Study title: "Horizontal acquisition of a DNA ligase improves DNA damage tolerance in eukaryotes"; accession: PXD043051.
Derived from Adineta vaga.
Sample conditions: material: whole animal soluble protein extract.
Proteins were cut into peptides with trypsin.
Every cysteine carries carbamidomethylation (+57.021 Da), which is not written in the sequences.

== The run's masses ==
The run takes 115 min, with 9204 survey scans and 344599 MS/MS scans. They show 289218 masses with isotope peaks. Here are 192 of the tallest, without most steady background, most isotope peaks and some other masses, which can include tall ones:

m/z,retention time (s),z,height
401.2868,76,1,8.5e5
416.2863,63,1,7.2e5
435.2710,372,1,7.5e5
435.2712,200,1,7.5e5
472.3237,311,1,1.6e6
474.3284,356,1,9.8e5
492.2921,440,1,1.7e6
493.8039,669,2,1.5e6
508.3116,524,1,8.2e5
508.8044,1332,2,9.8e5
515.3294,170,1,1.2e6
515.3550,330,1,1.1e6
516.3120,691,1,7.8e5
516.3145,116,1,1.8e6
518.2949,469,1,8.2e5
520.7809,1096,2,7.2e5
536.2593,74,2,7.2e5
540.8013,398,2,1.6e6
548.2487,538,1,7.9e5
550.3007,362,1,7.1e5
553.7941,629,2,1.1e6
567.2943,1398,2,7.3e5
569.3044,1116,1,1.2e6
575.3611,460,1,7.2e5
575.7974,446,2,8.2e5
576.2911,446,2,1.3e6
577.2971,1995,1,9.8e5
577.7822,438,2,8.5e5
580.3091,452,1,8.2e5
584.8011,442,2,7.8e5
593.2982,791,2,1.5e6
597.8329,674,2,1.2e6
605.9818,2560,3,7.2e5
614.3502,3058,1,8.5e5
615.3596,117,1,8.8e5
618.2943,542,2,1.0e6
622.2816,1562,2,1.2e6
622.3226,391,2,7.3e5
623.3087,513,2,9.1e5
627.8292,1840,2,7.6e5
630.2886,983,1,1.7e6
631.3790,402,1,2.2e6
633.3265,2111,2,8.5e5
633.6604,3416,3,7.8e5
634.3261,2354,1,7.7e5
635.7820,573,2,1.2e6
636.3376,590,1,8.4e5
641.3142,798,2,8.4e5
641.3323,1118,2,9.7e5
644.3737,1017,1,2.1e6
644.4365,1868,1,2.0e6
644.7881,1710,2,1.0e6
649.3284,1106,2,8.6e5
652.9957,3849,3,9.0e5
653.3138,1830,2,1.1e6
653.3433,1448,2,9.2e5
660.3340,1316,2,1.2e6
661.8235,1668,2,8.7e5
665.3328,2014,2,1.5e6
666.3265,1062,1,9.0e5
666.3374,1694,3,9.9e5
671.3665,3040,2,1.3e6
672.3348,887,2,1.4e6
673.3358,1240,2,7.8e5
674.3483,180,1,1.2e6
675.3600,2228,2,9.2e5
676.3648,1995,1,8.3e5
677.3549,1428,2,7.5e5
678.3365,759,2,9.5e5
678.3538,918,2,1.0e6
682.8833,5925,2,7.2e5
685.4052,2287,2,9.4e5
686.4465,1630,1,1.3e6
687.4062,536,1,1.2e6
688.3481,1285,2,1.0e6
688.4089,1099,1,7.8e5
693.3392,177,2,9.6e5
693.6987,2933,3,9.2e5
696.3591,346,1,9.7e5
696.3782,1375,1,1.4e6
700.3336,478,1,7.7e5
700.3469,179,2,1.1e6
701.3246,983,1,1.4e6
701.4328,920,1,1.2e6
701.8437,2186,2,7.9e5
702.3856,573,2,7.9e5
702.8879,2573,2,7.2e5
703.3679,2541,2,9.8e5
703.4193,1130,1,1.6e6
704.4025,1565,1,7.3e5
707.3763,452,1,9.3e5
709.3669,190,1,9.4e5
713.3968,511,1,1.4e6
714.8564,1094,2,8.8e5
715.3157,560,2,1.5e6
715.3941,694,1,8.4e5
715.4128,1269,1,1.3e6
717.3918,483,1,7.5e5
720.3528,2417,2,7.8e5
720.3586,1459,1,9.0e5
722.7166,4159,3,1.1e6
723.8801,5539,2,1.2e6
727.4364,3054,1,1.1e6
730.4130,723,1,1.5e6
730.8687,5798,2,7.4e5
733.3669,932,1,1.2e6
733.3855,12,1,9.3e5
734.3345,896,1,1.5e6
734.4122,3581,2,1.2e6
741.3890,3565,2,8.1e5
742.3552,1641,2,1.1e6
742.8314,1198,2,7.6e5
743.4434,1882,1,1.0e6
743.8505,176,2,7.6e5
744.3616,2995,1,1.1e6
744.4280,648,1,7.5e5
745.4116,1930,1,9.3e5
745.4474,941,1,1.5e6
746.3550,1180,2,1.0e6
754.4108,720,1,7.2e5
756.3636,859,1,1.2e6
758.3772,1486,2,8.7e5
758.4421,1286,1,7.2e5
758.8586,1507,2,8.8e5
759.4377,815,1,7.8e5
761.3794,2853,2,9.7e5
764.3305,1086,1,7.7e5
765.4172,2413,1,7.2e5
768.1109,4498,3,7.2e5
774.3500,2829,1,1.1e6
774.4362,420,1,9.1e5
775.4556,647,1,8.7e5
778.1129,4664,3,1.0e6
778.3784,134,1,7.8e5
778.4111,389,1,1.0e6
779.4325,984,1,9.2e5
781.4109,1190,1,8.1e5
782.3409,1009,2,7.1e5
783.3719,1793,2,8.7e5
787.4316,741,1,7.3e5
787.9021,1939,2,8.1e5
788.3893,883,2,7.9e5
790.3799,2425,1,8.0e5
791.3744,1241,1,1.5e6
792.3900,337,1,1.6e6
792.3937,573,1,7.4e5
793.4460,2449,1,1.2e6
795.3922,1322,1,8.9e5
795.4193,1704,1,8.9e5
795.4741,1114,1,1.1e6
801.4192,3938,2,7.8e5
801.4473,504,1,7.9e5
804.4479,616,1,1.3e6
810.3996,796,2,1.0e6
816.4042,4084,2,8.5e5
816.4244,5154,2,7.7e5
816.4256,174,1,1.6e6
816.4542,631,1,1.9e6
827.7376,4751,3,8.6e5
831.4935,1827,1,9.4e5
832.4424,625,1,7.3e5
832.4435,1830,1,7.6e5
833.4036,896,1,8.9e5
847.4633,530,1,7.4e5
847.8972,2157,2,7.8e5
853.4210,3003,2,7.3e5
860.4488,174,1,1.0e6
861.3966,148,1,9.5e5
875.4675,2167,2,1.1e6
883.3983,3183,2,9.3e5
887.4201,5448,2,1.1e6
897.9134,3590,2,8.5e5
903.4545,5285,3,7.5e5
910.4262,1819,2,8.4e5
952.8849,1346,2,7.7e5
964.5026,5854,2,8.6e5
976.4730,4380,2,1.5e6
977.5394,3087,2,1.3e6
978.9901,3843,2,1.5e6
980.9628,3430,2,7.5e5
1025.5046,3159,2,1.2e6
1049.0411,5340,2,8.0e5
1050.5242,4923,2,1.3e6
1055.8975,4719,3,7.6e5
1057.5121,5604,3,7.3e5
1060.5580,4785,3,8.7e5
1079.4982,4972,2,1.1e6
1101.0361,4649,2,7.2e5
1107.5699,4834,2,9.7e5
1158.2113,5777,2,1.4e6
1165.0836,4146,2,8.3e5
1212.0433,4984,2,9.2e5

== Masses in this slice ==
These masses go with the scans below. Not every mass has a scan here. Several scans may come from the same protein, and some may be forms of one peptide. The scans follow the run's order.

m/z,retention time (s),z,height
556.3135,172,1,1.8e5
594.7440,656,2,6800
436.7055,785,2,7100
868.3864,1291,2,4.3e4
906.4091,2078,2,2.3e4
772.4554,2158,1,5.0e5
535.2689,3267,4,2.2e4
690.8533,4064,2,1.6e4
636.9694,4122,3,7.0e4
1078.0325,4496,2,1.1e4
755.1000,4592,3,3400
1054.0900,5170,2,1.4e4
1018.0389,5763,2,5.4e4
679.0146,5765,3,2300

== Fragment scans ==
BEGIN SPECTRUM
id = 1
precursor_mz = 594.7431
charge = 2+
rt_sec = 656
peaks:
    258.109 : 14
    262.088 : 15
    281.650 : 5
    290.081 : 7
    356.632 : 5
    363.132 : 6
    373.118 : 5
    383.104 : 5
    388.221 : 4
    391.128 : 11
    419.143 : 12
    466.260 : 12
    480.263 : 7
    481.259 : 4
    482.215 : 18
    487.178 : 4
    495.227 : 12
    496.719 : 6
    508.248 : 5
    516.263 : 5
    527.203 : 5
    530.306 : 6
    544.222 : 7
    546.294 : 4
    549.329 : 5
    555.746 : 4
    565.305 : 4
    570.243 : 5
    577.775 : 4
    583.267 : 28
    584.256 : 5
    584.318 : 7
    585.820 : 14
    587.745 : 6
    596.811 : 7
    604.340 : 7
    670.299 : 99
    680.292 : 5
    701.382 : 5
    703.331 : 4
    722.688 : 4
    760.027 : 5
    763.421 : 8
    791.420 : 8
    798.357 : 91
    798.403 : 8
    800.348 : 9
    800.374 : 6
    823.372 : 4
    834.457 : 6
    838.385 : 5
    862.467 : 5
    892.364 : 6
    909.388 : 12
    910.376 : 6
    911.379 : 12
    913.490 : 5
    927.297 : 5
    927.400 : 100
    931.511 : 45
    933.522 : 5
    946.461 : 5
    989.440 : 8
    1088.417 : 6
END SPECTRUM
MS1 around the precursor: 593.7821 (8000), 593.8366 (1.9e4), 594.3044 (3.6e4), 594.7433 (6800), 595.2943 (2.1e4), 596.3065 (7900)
Fragment ions: {"EQ internal": 258.11, "b2": 262.09, "CE internal": 290.08, "a3": 363.13, "b3-H2O": 373.12, "b3": 391.13, "y3": 482.22, "y8(2+)": 544.22, "y4": 583.27, "y5": 670.30, "y6": 798.36, "y7-H2O": 909.39, "y7-NH3": 910.38, "y7": 927.40}
Plausible peptides:
* TCEQSTFCR, 75%

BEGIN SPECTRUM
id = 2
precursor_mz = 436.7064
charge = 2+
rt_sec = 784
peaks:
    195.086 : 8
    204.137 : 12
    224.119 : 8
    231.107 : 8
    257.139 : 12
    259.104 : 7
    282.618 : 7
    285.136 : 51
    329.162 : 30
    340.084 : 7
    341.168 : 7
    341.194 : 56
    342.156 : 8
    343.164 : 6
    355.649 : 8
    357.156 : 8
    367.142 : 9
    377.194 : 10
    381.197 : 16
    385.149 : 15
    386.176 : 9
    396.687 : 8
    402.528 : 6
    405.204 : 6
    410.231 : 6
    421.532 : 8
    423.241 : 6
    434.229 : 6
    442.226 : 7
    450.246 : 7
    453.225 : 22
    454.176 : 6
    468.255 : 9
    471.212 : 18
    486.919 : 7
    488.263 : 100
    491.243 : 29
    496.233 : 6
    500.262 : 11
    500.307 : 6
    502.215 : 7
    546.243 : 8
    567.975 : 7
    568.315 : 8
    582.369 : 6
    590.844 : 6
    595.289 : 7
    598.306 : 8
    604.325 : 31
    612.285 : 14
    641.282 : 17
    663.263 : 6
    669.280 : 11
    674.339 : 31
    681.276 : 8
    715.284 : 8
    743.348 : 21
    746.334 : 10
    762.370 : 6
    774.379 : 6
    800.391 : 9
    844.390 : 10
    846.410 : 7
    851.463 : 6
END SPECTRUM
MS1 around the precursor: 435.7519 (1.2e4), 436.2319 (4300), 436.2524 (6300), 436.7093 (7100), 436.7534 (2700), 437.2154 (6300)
Fragment ions: {"y2": 204.14, "y5-NH3(2+)": 329.16, "y3": 341.19, "FHG internal": 342.16, "a3": 357.16, "b3-H2O": 367.14, "y6(2+)": 381.20, "b3": 385.15, "WFH internal": 471.21, "y4": 488.26, "a5": 641.28, "b5": 669.28, "y5": 674.34, "y6-H2O": 743.35}
Plausible peptides:
* E[-18.0106]SWFHGK, 70%
* ES[-18.0106]WFHGK, 20%
Too few site-determining ions to place the modification firmly.

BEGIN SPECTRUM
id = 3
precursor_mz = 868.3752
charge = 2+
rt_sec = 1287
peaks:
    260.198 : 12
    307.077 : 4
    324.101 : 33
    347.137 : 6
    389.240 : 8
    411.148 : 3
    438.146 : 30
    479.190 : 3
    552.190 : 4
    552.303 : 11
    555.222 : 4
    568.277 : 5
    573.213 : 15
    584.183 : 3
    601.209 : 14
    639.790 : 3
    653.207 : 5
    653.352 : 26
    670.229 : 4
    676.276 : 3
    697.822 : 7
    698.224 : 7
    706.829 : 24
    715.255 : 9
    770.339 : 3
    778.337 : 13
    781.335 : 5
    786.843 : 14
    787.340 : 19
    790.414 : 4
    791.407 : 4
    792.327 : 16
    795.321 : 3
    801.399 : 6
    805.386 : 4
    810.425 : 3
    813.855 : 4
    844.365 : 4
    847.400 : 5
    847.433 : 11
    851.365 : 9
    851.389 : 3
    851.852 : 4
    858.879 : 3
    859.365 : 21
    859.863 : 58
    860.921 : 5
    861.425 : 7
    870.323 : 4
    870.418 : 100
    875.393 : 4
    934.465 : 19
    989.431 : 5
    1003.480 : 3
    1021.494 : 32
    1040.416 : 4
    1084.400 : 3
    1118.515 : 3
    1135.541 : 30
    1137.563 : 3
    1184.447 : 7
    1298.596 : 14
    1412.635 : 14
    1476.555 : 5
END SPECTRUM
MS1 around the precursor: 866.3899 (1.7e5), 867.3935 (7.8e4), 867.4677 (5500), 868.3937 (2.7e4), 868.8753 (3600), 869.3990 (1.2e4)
Fragment ions: nothing assigned
Plausible peptides: none found

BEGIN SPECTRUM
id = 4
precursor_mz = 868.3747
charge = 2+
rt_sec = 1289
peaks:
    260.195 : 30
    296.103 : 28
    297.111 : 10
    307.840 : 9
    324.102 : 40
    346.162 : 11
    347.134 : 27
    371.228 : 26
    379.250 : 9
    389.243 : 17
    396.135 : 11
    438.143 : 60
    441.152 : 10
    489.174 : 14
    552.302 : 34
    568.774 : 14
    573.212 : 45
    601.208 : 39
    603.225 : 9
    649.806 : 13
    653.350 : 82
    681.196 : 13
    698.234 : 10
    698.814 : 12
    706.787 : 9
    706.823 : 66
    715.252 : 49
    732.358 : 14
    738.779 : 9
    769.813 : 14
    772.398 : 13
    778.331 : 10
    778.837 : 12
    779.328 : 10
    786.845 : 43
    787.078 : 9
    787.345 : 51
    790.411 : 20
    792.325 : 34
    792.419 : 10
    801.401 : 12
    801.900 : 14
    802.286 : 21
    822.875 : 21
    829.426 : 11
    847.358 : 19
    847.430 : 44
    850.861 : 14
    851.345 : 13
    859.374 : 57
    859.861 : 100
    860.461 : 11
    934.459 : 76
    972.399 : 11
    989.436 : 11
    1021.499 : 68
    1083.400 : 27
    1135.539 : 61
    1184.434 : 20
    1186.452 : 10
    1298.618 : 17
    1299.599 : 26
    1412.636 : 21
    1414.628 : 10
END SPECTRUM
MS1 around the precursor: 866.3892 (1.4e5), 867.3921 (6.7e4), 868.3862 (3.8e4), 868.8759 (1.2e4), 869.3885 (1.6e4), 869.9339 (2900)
Fragment ions: nothing assigned
Plausible peptides: no confident match

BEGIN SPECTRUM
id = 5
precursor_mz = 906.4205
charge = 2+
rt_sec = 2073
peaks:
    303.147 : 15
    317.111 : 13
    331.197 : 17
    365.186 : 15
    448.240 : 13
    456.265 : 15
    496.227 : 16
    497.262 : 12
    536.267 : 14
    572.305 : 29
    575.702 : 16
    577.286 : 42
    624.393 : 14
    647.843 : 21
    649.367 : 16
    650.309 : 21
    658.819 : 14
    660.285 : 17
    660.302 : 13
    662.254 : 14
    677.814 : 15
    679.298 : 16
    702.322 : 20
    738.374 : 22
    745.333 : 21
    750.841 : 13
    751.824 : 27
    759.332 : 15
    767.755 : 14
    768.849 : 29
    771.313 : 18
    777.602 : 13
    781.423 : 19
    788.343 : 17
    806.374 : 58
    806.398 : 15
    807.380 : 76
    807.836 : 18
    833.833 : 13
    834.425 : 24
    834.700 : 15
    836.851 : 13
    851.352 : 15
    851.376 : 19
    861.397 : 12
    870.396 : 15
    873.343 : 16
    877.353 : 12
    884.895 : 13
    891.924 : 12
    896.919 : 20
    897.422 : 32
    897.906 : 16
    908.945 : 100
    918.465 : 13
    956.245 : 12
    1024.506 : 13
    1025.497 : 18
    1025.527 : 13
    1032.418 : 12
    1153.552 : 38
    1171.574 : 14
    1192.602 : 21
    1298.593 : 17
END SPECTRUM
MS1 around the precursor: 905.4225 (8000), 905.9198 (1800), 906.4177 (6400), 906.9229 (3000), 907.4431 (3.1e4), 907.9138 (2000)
Fragment ions: {"y3": 365.19, "b8(2+)": 448.24, "b4": 456.27, "y4": 496.23, "b10(2+)": 577.29, "b11(2+)": 658.82, "b13-NH3(2+)": 759.33, "y6-NH3": 771.31, "b7": 781.42, "y6": 788.34, "y13(2+)": 806.37, "precursor-H2O(2+)": 897.42, "precursor-NH3(2+)": 897.91, "b9": 1024.51, "b10": 1153.55, "b11-H2O": 1298.59}
Plausible peptides:
* AEVRPVENEQ[+0.9840]YMSMK, 85%
* AEVRPVEN[+0.9840]EQYMSMK, 15%
Too few site-determining ions to place the modification firmly.

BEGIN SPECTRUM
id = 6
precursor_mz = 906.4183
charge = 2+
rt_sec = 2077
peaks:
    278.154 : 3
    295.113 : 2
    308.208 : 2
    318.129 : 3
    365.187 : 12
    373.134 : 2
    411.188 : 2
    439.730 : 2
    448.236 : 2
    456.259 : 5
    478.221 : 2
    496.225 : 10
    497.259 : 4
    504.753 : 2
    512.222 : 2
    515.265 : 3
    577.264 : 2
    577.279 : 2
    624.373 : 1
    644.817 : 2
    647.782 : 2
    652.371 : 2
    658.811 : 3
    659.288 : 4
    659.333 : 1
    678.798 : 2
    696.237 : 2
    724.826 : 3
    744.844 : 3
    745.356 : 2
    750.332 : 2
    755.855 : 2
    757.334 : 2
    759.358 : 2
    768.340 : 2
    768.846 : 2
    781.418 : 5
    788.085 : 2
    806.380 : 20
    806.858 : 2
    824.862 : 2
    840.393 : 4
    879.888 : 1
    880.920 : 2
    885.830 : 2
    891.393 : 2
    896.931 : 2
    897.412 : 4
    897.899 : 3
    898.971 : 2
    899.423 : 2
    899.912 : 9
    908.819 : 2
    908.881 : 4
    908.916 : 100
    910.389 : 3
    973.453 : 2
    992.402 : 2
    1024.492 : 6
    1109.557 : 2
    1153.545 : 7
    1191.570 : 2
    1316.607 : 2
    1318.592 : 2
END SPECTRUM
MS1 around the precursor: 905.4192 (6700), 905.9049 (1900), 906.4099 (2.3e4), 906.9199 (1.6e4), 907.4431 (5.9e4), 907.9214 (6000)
Same precursor as scan 5 and at about the same time. Recurring here: that scan's b8(2+), b9, b10, b10(2+), b11(2+), y3, y4 and y13(2+).
Fragment ions: {"y2": 278.15, "y3": 365.19, "ENE internal": 373.13, "b8-NH3(2+)": 439.73, "b8(2+)": 448.24, "b4": 456.26, "y4-H2O": 478.22, "y4": 496.23, "b10(2+)": 577.28, "b6": 652.37, "b11(2+)": 658.81, "y5": 659.29, "y11(2+)": 678.80, "b7": 781.42, "y13(2+)": 806.38, "b14-NH3(2+)": 824.86, "precursor-H2O(2+)": 897.41, "precursor-NH3(2+)": 897.90, "b9": 1024.49, "b10": 1153.55, "b11": 1316.61}
Plausible peptides:
* AEVRPVENEQ[+0.9840]YMSMK, 98%

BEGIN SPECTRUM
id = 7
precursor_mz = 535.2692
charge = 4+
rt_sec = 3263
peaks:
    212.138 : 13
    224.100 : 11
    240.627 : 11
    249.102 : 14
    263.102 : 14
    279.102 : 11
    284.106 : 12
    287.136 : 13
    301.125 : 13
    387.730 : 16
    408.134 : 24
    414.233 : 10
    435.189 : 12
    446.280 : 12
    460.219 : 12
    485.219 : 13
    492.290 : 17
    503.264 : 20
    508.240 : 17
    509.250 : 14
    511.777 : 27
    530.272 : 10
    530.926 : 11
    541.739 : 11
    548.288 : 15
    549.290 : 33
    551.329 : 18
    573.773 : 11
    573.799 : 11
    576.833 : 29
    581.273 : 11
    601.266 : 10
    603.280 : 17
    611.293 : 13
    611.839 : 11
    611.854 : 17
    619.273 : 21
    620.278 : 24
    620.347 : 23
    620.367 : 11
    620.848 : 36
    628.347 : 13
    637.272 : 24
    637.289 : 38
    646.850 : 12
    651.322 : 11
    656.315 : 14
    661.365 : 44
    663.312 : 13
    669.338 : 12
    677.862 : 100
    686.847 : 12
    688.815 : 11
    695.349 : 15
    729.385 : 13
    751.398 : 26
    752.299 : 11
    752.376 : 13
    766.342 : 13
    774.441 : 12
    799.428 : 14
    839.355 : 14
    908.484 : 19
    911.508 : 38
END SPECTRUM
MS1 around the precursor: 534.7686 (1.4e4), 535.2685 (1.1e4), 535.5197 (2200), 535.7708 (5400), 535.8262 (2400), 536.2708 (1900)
Fragment ions: {"b2-H2O": 212.14, "FD internal": 263.10, "y6(2+)": 387.73, "b4": 508.24, "y8-NH3(2+)": 511.78, "y4-H2O": 530.27, "b13(3+)": 530.93, "b9-NH3(2+)": 541.74, "y4": 548.29, "y9(2+)": 576.83, "y10-NH3(2+)": 611.84, "b5-H2O": 619.27, "y10(2+)": 620.35, "b5": 637.29, "y5": 661.37, "y11-NH3(2+)": 669.34, "y11(2+)": 677.86, "y12(2+)": 751.40, "b6-H2O": 766.34, "y6": 774.44, "y7": 911.51}
Plausible peptides:
* TKDYEFDSIQHLITYHK, 99%

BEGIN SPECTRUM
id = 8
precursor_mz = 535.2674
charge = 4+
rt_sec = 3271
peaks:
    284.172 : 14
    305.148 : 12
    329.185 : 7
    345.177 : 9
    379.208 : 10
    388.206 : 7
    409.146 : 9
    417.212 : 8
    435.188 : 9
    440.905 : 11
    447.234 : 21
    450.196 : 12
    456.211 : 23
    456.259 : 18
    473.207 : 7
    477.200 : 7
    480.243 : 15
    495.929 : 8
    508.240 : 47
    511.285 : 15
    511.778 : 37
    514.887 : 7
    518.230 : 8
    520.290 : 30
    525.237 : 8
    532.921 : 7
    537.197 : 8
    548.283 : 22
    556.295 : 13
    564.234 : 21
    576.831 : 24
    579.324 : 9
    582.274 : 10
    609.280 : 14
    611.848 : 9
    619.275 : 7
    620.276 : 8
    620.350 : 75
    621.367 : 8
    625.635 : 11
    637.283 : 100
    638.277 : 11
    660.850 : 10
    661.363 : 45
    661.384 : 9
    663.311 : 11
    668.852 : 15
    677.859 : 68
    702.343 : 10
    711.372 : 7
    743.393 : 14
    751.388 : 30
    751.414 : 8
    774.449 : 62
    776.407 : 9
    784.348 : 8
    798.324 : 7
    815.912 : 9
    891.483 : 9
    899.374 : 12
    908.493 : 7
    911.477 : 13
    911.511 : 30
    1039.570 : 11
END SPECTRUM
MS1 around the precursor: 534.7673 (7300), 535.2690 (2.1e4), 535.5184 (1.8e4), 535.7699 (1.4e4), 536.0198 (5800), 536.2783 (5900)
The same precursor as scan 7 and at about the same time. Recurring here: that scan's y4, y5, y6, y7, y9(2+), y10(2+), y11(2+) and y12(2+).
Fragment ions: {"y2": 284.17, "SIQ internal": 329.19, "b3": 345.18, "IQH internal": 379.21, "y3": 447.23, "b7(2+)": 450.20, "y7(2+)": 456.26, "a4": 480.24, "b4": 508.24, "y8-H2O(2+)": 511.29, "y8-NH3(2+)": 511.78, "y8(2+)": 520.29, "y4": 548.28, "y9(2+)": 576.83, "b5-H2O": 619.28, "y10(2+)": 620.35, "b5": 637.28, "y5": 661.36, "y11-H2O(2+)": 668.85, "y11(2+)": 677.86, "y12(2+)": 751.39, "y6": 774.45, "b6": 784.35, "y13(2+)": 815.91, "b7": 899.37, "y7": 911.51, "y8": 1039.57}
Plausible peptides:
* TKDYEFDSIQHLITYHK, 99%

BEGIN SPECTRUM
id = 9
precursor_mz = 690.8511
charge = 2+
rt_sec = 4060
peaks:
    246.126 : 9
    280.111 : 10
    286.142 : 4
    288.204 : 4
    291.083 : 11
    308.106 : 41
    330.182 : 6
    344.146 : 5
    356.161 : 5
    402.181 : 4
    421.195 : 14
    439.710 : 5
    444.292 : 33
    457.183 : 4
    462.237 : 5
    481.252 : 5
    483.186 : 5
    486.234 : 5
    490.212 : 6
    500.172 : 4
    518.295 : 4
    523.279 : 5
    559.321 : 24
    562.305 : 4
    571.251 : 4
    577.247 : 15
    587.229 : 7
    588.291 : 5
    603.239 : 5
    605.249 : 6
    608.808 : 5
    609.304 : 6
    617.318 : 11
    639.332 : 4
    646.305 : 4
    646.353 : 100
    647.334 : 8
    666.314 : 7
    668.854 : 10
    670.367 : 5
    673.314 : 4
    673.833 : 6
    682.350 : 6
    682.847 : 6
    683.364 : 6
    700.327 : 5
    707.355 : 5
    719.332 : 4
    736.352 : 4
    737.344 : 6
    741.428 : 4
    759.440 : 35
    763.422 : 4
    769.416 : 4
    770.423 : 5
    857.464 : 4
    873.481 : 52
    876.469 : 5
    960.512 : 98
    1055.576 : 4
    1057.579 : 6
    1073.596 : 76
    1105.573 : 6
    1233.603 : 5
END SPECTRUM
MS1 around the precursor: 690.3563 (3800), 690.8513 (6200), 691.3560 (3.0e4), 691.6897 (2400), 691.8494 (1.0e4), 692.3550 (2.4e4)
Fragment ions: {"a2": 280.11, "y2": 288.20, "b2": 308.11, "b3": 421.20, "y4": 444.29, "b4-H2O": 490.21, "y5": 559.32, "y11-NH3(2+)": 608.81, "y11(2+)": 617.32, "y6": 646.35, "y7-H2O": 741.43, "y7": 759.44, "y8": 873.48, "y9": 960.51, "y10": 1073.60}
Plausible peptides:
* FCLSNISDGVLR, 99%

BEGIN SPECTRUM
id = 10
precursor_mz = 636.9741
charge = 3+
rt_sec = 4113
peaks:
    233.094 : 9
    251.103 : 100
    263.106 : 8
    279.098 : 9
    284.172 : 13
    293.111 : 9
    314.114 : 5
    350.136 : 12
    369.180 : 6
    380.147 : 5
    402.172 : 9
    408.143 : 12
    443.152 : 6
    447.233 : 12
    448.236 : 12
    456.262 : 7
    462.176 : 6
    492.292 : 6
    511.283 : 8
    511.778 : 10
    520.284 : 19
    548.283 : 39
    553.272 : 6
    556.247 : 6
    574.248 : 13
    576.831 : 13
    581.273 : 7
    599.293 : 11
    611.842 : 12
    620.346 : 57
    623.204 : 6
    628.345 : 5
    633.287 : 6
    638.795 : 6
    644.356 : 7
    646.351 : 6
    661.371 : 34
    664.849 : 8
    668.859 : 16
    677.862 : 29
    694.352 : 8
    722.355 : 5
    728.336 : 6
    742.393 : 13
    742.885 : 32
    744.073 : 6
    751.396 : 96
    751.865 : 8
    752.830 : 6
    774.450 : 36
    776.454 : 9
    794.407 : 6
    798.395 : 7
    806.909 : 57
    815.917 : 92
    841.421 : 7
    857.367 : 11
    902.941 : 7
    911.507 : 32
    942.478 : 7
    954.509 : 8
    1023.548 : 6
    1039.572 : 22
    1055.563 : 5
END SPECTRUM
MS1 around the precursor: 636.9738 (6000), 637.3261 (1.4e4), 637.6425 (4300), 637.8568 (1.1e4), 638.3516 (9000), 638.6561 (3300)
Compared with scan 8, this peptide measures about 229.14 Da lighter. The peaks in common include that scan's y7(2+), y8, y8(2+), y9(2+), y10(2+), y11(2+), y12(2+) and y13(2+). Shifted by that mass: scan 8's b4 to 279.10 (b2 here), b5 to 408.14 (b3 here).
Fragment ions: {"a2": 251.10, "FD internal": 263.11, "b2": 279.10, "y2": 284.17, "YE internal": 293.11, "FDS internal": 350.14, "a3": 380.15, "b3": 408.14, "y3": 447.23, "y7(2+)": 456.26, "IQHL internal": 492.29, "y8-H2O(2+)": 511.28, "y8-NH3(2+)": 511.78, "y8(2+)": 520.28, "y4": 548.28, "y9(2+)": 576.83, "y10-NH3(2+)": 611.84, "y10(2+)": 620.35, "y5": 661.37, "y11-H2O(2+)": 668.86, "y11(2+)": 677.86, "y12-H2O(2+)": 742.39, "y12-NH3(2+)": 742.89, "y12(2+)": 751.40, "y6": 774.45, "y13-H2O(2+)": 806.91, "y13(2+)": 815.92, "y7": 911.51, "y8": 1039.57}
Plausible peptides:
* DYEFDSIQHLITYHK, 99%

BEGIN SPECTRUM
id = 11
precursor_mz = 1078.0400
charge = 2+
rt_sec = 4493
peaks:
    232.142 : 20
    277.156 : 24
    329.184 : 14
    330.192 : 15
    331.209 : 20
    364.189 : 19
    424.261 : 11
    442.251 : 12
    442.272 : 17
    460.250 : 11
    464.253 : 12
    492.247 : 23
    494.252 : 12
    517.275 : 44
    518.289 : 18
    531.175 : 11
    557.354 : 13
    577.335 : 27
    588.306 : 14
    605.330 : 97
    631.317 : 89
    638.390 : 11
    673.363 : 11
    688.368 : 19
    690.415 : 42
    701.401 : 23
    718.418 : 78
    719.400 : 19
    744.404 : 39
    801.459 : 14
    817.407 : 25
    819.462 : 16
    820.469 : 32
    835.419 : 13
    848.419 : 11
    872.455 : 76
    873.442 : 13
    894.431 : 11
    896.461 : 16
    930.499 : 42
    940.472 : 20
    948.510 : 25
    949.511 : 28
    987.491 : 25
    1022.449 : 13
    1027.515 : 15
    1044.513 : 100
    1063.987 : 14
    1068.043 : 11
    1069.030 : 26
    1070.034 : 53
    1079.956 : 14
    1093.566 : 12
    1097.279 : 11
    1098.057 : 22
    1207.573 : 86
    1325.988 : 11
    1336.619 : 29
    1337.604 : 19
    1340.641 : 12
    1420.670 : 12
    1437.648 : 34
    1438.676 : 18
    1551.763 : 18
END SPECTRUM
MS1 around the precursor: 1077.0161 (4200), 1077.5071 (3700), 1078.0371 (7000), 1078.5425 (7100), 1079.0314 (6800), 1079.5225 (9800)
Fragment ions: nothing assigned
Plausible peptides: not identified

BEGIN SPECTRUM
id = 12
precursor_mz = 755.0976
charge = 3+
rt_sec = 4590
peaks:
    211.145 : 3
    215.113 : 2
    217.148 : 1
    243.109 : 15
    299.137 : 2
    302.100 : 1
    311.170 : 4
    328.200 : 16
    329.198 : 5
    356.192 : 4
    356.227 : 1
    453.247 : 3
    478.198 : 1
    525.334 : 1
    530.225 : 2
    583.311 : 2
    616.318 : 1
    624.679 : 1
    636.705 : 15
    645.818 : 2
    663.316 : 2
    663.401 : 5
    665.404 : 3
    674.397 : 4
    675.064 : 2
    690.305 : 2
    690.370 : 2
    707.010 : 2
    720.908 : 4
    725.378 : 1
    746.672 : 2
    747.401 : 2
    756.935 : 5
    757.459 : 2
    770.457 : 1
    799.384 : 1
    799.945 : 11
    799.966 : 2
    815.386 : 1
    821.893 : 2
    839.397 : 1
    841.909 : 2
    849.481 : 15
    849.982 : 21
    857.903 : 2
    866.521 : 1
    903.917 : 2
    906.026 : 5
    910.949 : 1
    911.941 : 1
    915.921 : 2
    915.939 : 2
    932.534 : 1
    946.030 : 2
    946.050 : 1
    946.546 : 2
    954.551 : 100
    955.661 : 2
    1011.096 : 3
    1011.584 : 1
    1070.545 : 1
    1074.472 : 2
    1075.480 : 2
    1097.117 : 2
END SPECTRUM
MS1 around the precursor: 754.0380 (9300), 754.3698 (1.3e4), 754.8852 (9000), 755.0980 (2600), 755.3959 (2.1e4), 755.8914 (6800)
Fragment ions: {"IP internal": 211.15, "a3": 215.11, "b3": 243.11, "a4": 328.20, "b4": 356.19, "b5": 453.25, "PIVSAD internal": 583.31, "y11(2+)": 663.40, "b7": 665.40, "y18(3+)": 674.40, "y12(2+)": 720.91, "y6": 770.46, "y14(2+)": 799.95, "y15(2+)": 849.48, "y15(2+) 13C": 849.98, "y7-NH3": 866.52, "y16(2+)": 906.03, "y17-NH3(2+)": 946.03, "y17(2+)": 954.55, "y18(2+)": 1011.10}
Plausible peptides:
* AGNIPIVSADSELLLQTPIRR, 90%

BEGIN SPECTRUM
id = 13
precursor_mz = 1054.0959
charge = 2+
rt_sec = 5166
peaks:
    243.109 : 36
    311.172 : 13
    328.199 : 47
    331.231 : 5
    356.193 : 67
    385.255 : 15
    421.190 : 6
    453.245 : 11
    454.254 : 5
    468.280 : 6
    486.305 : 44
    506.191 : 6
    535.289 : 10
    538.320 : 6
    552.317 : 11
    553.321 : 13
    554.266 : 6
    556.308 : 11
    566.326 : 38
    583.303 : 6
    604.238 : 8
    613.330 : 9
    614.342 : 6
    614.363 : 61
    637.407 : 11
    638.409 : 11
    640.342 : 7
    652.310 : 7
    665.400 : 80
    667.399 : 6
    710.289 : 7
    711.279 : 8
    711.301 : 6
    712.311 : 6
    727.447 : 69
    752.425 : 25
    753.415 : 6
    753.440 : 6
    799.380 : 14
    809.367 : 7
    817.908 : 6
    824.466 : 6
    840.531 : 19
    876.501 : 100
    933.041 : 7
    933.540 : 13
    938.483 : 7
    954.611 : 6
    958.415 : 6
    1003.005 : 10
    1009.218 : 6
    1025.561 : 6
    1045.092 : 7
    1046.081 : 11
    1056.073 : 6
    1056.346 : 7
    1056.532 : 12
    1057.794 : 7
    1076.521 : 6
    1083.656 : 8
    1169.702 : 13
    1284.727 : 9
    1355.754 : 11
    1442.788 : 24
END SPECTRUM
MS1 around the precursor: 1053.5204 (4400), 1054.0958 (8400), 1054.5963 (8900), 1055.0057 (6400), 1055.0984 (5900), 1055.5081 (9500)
Against scan 12, this peptide measures about 156.09 Da lighter. Shared peaks include that scan's b3, b4, b5 and b7. Moved by the same mass, divided by the ion's charge: scan 12's y6 to 614.36 (y5 here), y17(2+) to 876.50 (y16(2+) here), y18(2+) to 933.04 (y17(2+) here).
Fragment ions: {"b3": 243.11, "a4": 328.20, "b4": 356.19, "y3": 385.26, "b5": 453.25, "PIVSA internal": 468.28, "y4": 486.31, "b6": 566.33, "y5": 614.36, "a7": 637.41, "b7": 665.40, "y6": 727.45, "b8": 752.43, "y7": 840.53, "y16(2+)": 876.50, "y17(2+)": 933.04, "y17(2+) 13C": 933.54, "precursor-H2O(2+)": 1045.09, "y10": 1169.70, "y11": 1284.73, "y12": 1355.75, "y13": 1442.79}
Plausible peptides:
* AGNIPIVSADSELLLQTPIR, 99%

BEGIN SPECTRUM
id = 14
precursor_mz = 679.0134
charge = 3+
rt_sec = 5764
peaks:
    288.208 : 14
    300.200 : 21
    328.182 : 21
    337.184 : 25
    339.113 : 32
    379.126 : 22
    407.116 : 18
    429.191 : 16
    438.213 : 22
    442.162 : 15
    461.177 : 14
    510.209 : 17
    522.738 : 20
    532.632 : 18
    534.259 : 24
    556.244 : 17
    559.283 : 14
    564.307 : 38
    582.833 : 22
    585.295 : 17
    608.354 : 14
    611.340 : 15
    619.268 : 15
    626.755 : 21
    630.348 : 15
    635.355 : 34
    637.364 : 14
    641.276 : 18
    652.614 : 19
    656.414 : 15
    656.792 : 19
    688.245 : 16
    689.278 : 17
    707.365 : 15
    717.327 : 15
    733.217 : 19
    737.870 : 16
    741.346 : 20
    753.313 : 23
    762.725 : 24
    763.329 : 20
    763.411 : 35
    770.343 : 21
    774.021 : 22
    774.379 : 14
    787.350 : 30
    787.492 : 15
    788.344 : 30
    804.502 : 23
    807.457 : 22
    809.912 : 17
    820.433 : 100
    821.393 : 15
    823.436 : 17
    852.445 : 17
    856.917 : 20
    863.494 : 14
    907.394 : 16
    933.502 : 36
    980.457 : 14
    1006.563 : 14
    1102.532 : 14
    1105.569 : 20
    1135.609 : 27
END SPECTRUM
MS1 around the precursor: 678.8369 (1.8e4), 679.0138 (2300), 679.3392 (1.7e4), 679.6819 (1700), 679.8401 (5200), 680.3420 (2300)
Fragment ions: {"y2": 288.21, "b4-H2O": 442.16, "y4": 564.31, "y5": 635.36, "y6": 763.41, "b7": 787.35, "y7": 820.43, "y15-NH3(2+)": 823.44, "y8": 933.50, "b10": 1102.53, "y10": 1135.61}
Plausible peptides:
* ENESLDVITTIGQAFELR, 90%

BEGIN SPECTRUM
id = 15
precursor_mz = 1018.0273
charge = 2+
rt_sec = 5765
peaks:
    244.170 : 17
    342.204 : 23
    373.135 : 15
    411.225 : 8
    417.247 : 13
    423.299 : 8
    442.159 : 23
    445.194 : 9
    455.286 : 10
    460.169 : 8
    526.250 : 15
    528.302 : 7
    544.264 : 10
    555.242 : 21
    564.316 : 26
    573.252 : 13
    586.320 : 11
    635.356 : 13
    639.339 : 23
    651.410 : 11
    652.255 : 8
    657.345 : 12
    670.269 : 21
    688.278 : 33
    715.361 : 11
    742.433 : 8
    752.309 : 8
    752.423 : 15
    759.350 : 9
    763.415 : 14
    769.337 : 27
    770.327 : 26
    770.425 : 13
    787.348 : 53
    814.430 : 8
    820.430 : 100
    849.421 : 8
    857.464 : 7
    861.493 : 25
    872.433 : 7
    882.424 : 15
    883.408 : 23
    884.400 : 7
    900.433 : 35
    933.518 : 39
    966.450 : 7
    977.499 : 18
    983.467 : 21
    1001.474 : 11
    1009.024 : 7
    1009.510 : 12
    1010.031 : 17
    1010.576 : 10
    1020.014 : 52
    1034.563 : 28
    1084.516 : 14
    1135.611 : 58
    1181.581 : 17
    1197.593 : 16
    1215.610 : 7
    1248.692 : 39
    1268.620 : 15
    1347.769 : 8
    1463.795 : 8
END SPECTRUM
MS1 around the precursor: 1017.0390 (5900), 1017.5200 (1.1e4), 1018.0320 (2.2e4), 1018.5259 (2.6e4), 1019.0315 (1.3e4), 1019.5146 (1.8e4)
Same neutral mass as scan 14, at another charge and at about the same time. Recurring here: scan 14's b7, y4, y5, y6, y7, y8 and y10.
Fragment ions: {"b3": 373.14, "y3": 417.25, "b4-H2O": 442.16, "ESLD internal": 445.19, "b4": 460.17, "b5-H2O": 555.24, "y4": 564.32, "b5": 573.25, "y5": 635.36, "b6-H2O": 670.27, "b6": 688.28, "a7": 759.35, "y6": 763.42, "b7-H2O": 769.34, "b7-NH3": 770.33, "b7": 787.35, "y7": 820.43, "a8": 872.43, "b8-H2O": 882.42, "b8-NH3": 883.41, "b8": 900.43, "y8": 933.52, "b9-H2O": 983.47, "b9": 1001.47, "precursor-H2O(2+)": 1009.02, "precursor-NH3(2+)": 1009.51, "y9": 1034.56, "b10-H2O": 1084.52, "y10": 1135.61, "b11-H2O": 1197.59, "b11": 1215.61, "y11": 1248.69, "y12": 1347.77}
Plausible peptides:
* ENESLDVITTIGQAFELR, 99%

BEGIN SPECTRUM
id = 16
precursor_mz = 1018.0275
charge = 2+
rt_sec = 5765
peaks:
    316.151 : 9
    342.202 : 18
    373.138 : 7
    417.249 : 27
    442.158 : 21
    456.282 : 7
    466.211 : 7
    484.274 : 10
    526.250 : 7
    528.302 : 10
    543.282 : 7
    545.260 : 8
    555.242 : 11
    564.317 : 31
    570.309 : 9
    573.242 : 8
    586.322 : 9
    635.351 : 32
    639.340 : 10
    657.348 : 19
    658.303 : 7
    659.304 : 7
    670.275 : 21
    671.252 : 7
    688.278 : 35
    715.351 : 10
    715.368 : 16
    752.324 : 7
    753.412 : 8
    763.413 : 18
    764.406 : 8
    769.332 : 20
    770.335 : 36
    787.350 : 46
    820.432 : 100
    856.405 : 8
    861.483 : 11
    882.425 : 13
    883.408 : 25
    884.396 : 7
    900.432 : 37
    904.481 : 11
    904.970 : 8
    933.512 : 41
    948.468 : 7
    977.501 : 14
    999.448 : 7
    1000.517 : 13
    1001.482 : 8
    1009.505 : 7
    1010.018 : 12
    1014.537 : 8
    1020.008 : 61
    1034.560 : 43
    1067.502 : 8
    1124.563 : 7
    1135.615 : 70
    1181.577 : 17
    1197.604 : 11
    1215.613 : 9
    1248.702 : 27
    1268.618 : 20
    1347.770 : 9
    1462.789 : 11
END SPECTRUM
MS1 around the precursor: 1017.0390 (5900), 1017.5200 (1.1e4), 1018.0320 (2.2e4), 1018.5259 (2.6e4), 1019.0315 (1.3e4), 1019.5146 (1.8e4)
Same precursor as scan 15 and at about the same time. Shared peaks include that scan's y5, y6, y7, y8, y9, y10, y11 and y12.
Fragment ions: {"SLD internal": 316.15, "b3": 373.14, "y3": 417.25, "b4-H2O": 442.16, "b5-H2O": 555.24, "y4": 564.32, "y5": 635.35, "b6-H2O": 670.28, "b6-NH3": 671.25, "b6": 688.28, "y6": 763.41, "b7-H2O": 769.33, "b7-NH3": 770.34, "b7": 787.35, "y7": 820.43, "b8-H2O": 882.43, "b8-NH3": 883.41, "b8": 900.43, "y8": 933.51, "b9": 1001.48, "precursor-NH3(2+)": 1009.51, "y9": 1034.56, "y10": 1135.62, "b11-H2O": 1197.60, "b11": 1215.61, "y11": 1248.70, "y12": 1347.77, "y13": 1462.79}
Plausible peptides:
* ENESLDVITTIGQAFELR, 99%

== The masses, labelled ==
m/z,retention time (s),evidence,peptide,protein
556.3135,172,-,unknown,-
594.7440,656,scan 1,TCEQSTFCR (uncertain),-
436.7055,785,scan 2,E[-18.0106]SWFHGK (site uncertain),SHC-transforming protein 1 (A0A813UWF7)
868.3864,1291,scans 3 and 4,unknown,-
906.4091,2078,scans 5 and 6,AEVRPVENEQ[+0.9840]YMSMK,General transcription factor IIF subunit 2 (A0A813UHX0)
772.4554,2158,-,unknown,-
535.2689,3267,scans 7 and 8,TKDYEFDSIQHLITYHK,SHC-transforming protein 1 (A0A813UWF7)
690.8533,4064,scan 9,FCLSNISDGVLR,General transcription factor IIF subunit 2 (A0A813UHX0)
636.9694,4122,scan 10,DYEFDSIQHLITYHK,SHC-transforming protein 1 (A0A813UWF7)
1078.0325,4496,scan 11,unknown,-
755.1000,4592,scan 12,AGNIPIVSADSELLLQTPIRR,SHC-transforming protein 1 (A0A813UWF7)
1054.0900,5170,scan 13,AGNIPIVSADSELLLQTPIR,SHC-transforming protein 1 (A0A813UWF7)
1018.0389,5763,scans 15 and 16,ENESLDVITTIGQAFELR,SHC-transforming protein 1 (A0A813UWF7)
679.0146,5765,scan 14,ENESLDVITTIGQAFELR,SHC-transforming protein 1 (A0A813UWF7)

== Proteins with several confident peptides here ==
- Scans 2, 7, 8, 10, 12, 13, 14, 15 and 16: 6 peptides of SHC-transforming protein 1 (EDS130_LOCUS6206, A0A813UWF7, Adineta ricciae). These scans cover residues 164-181, 257-263 and 315-352 of its 354 residues.
- Scans 5, 6 and 9: 2 peptides of General transcription factor IIF subunit 2 (QVE165_LOCUS5532, A0A813UHX0, Adineta steineri). These scans cover residues 107-118 and 146-160 of its 308 residues.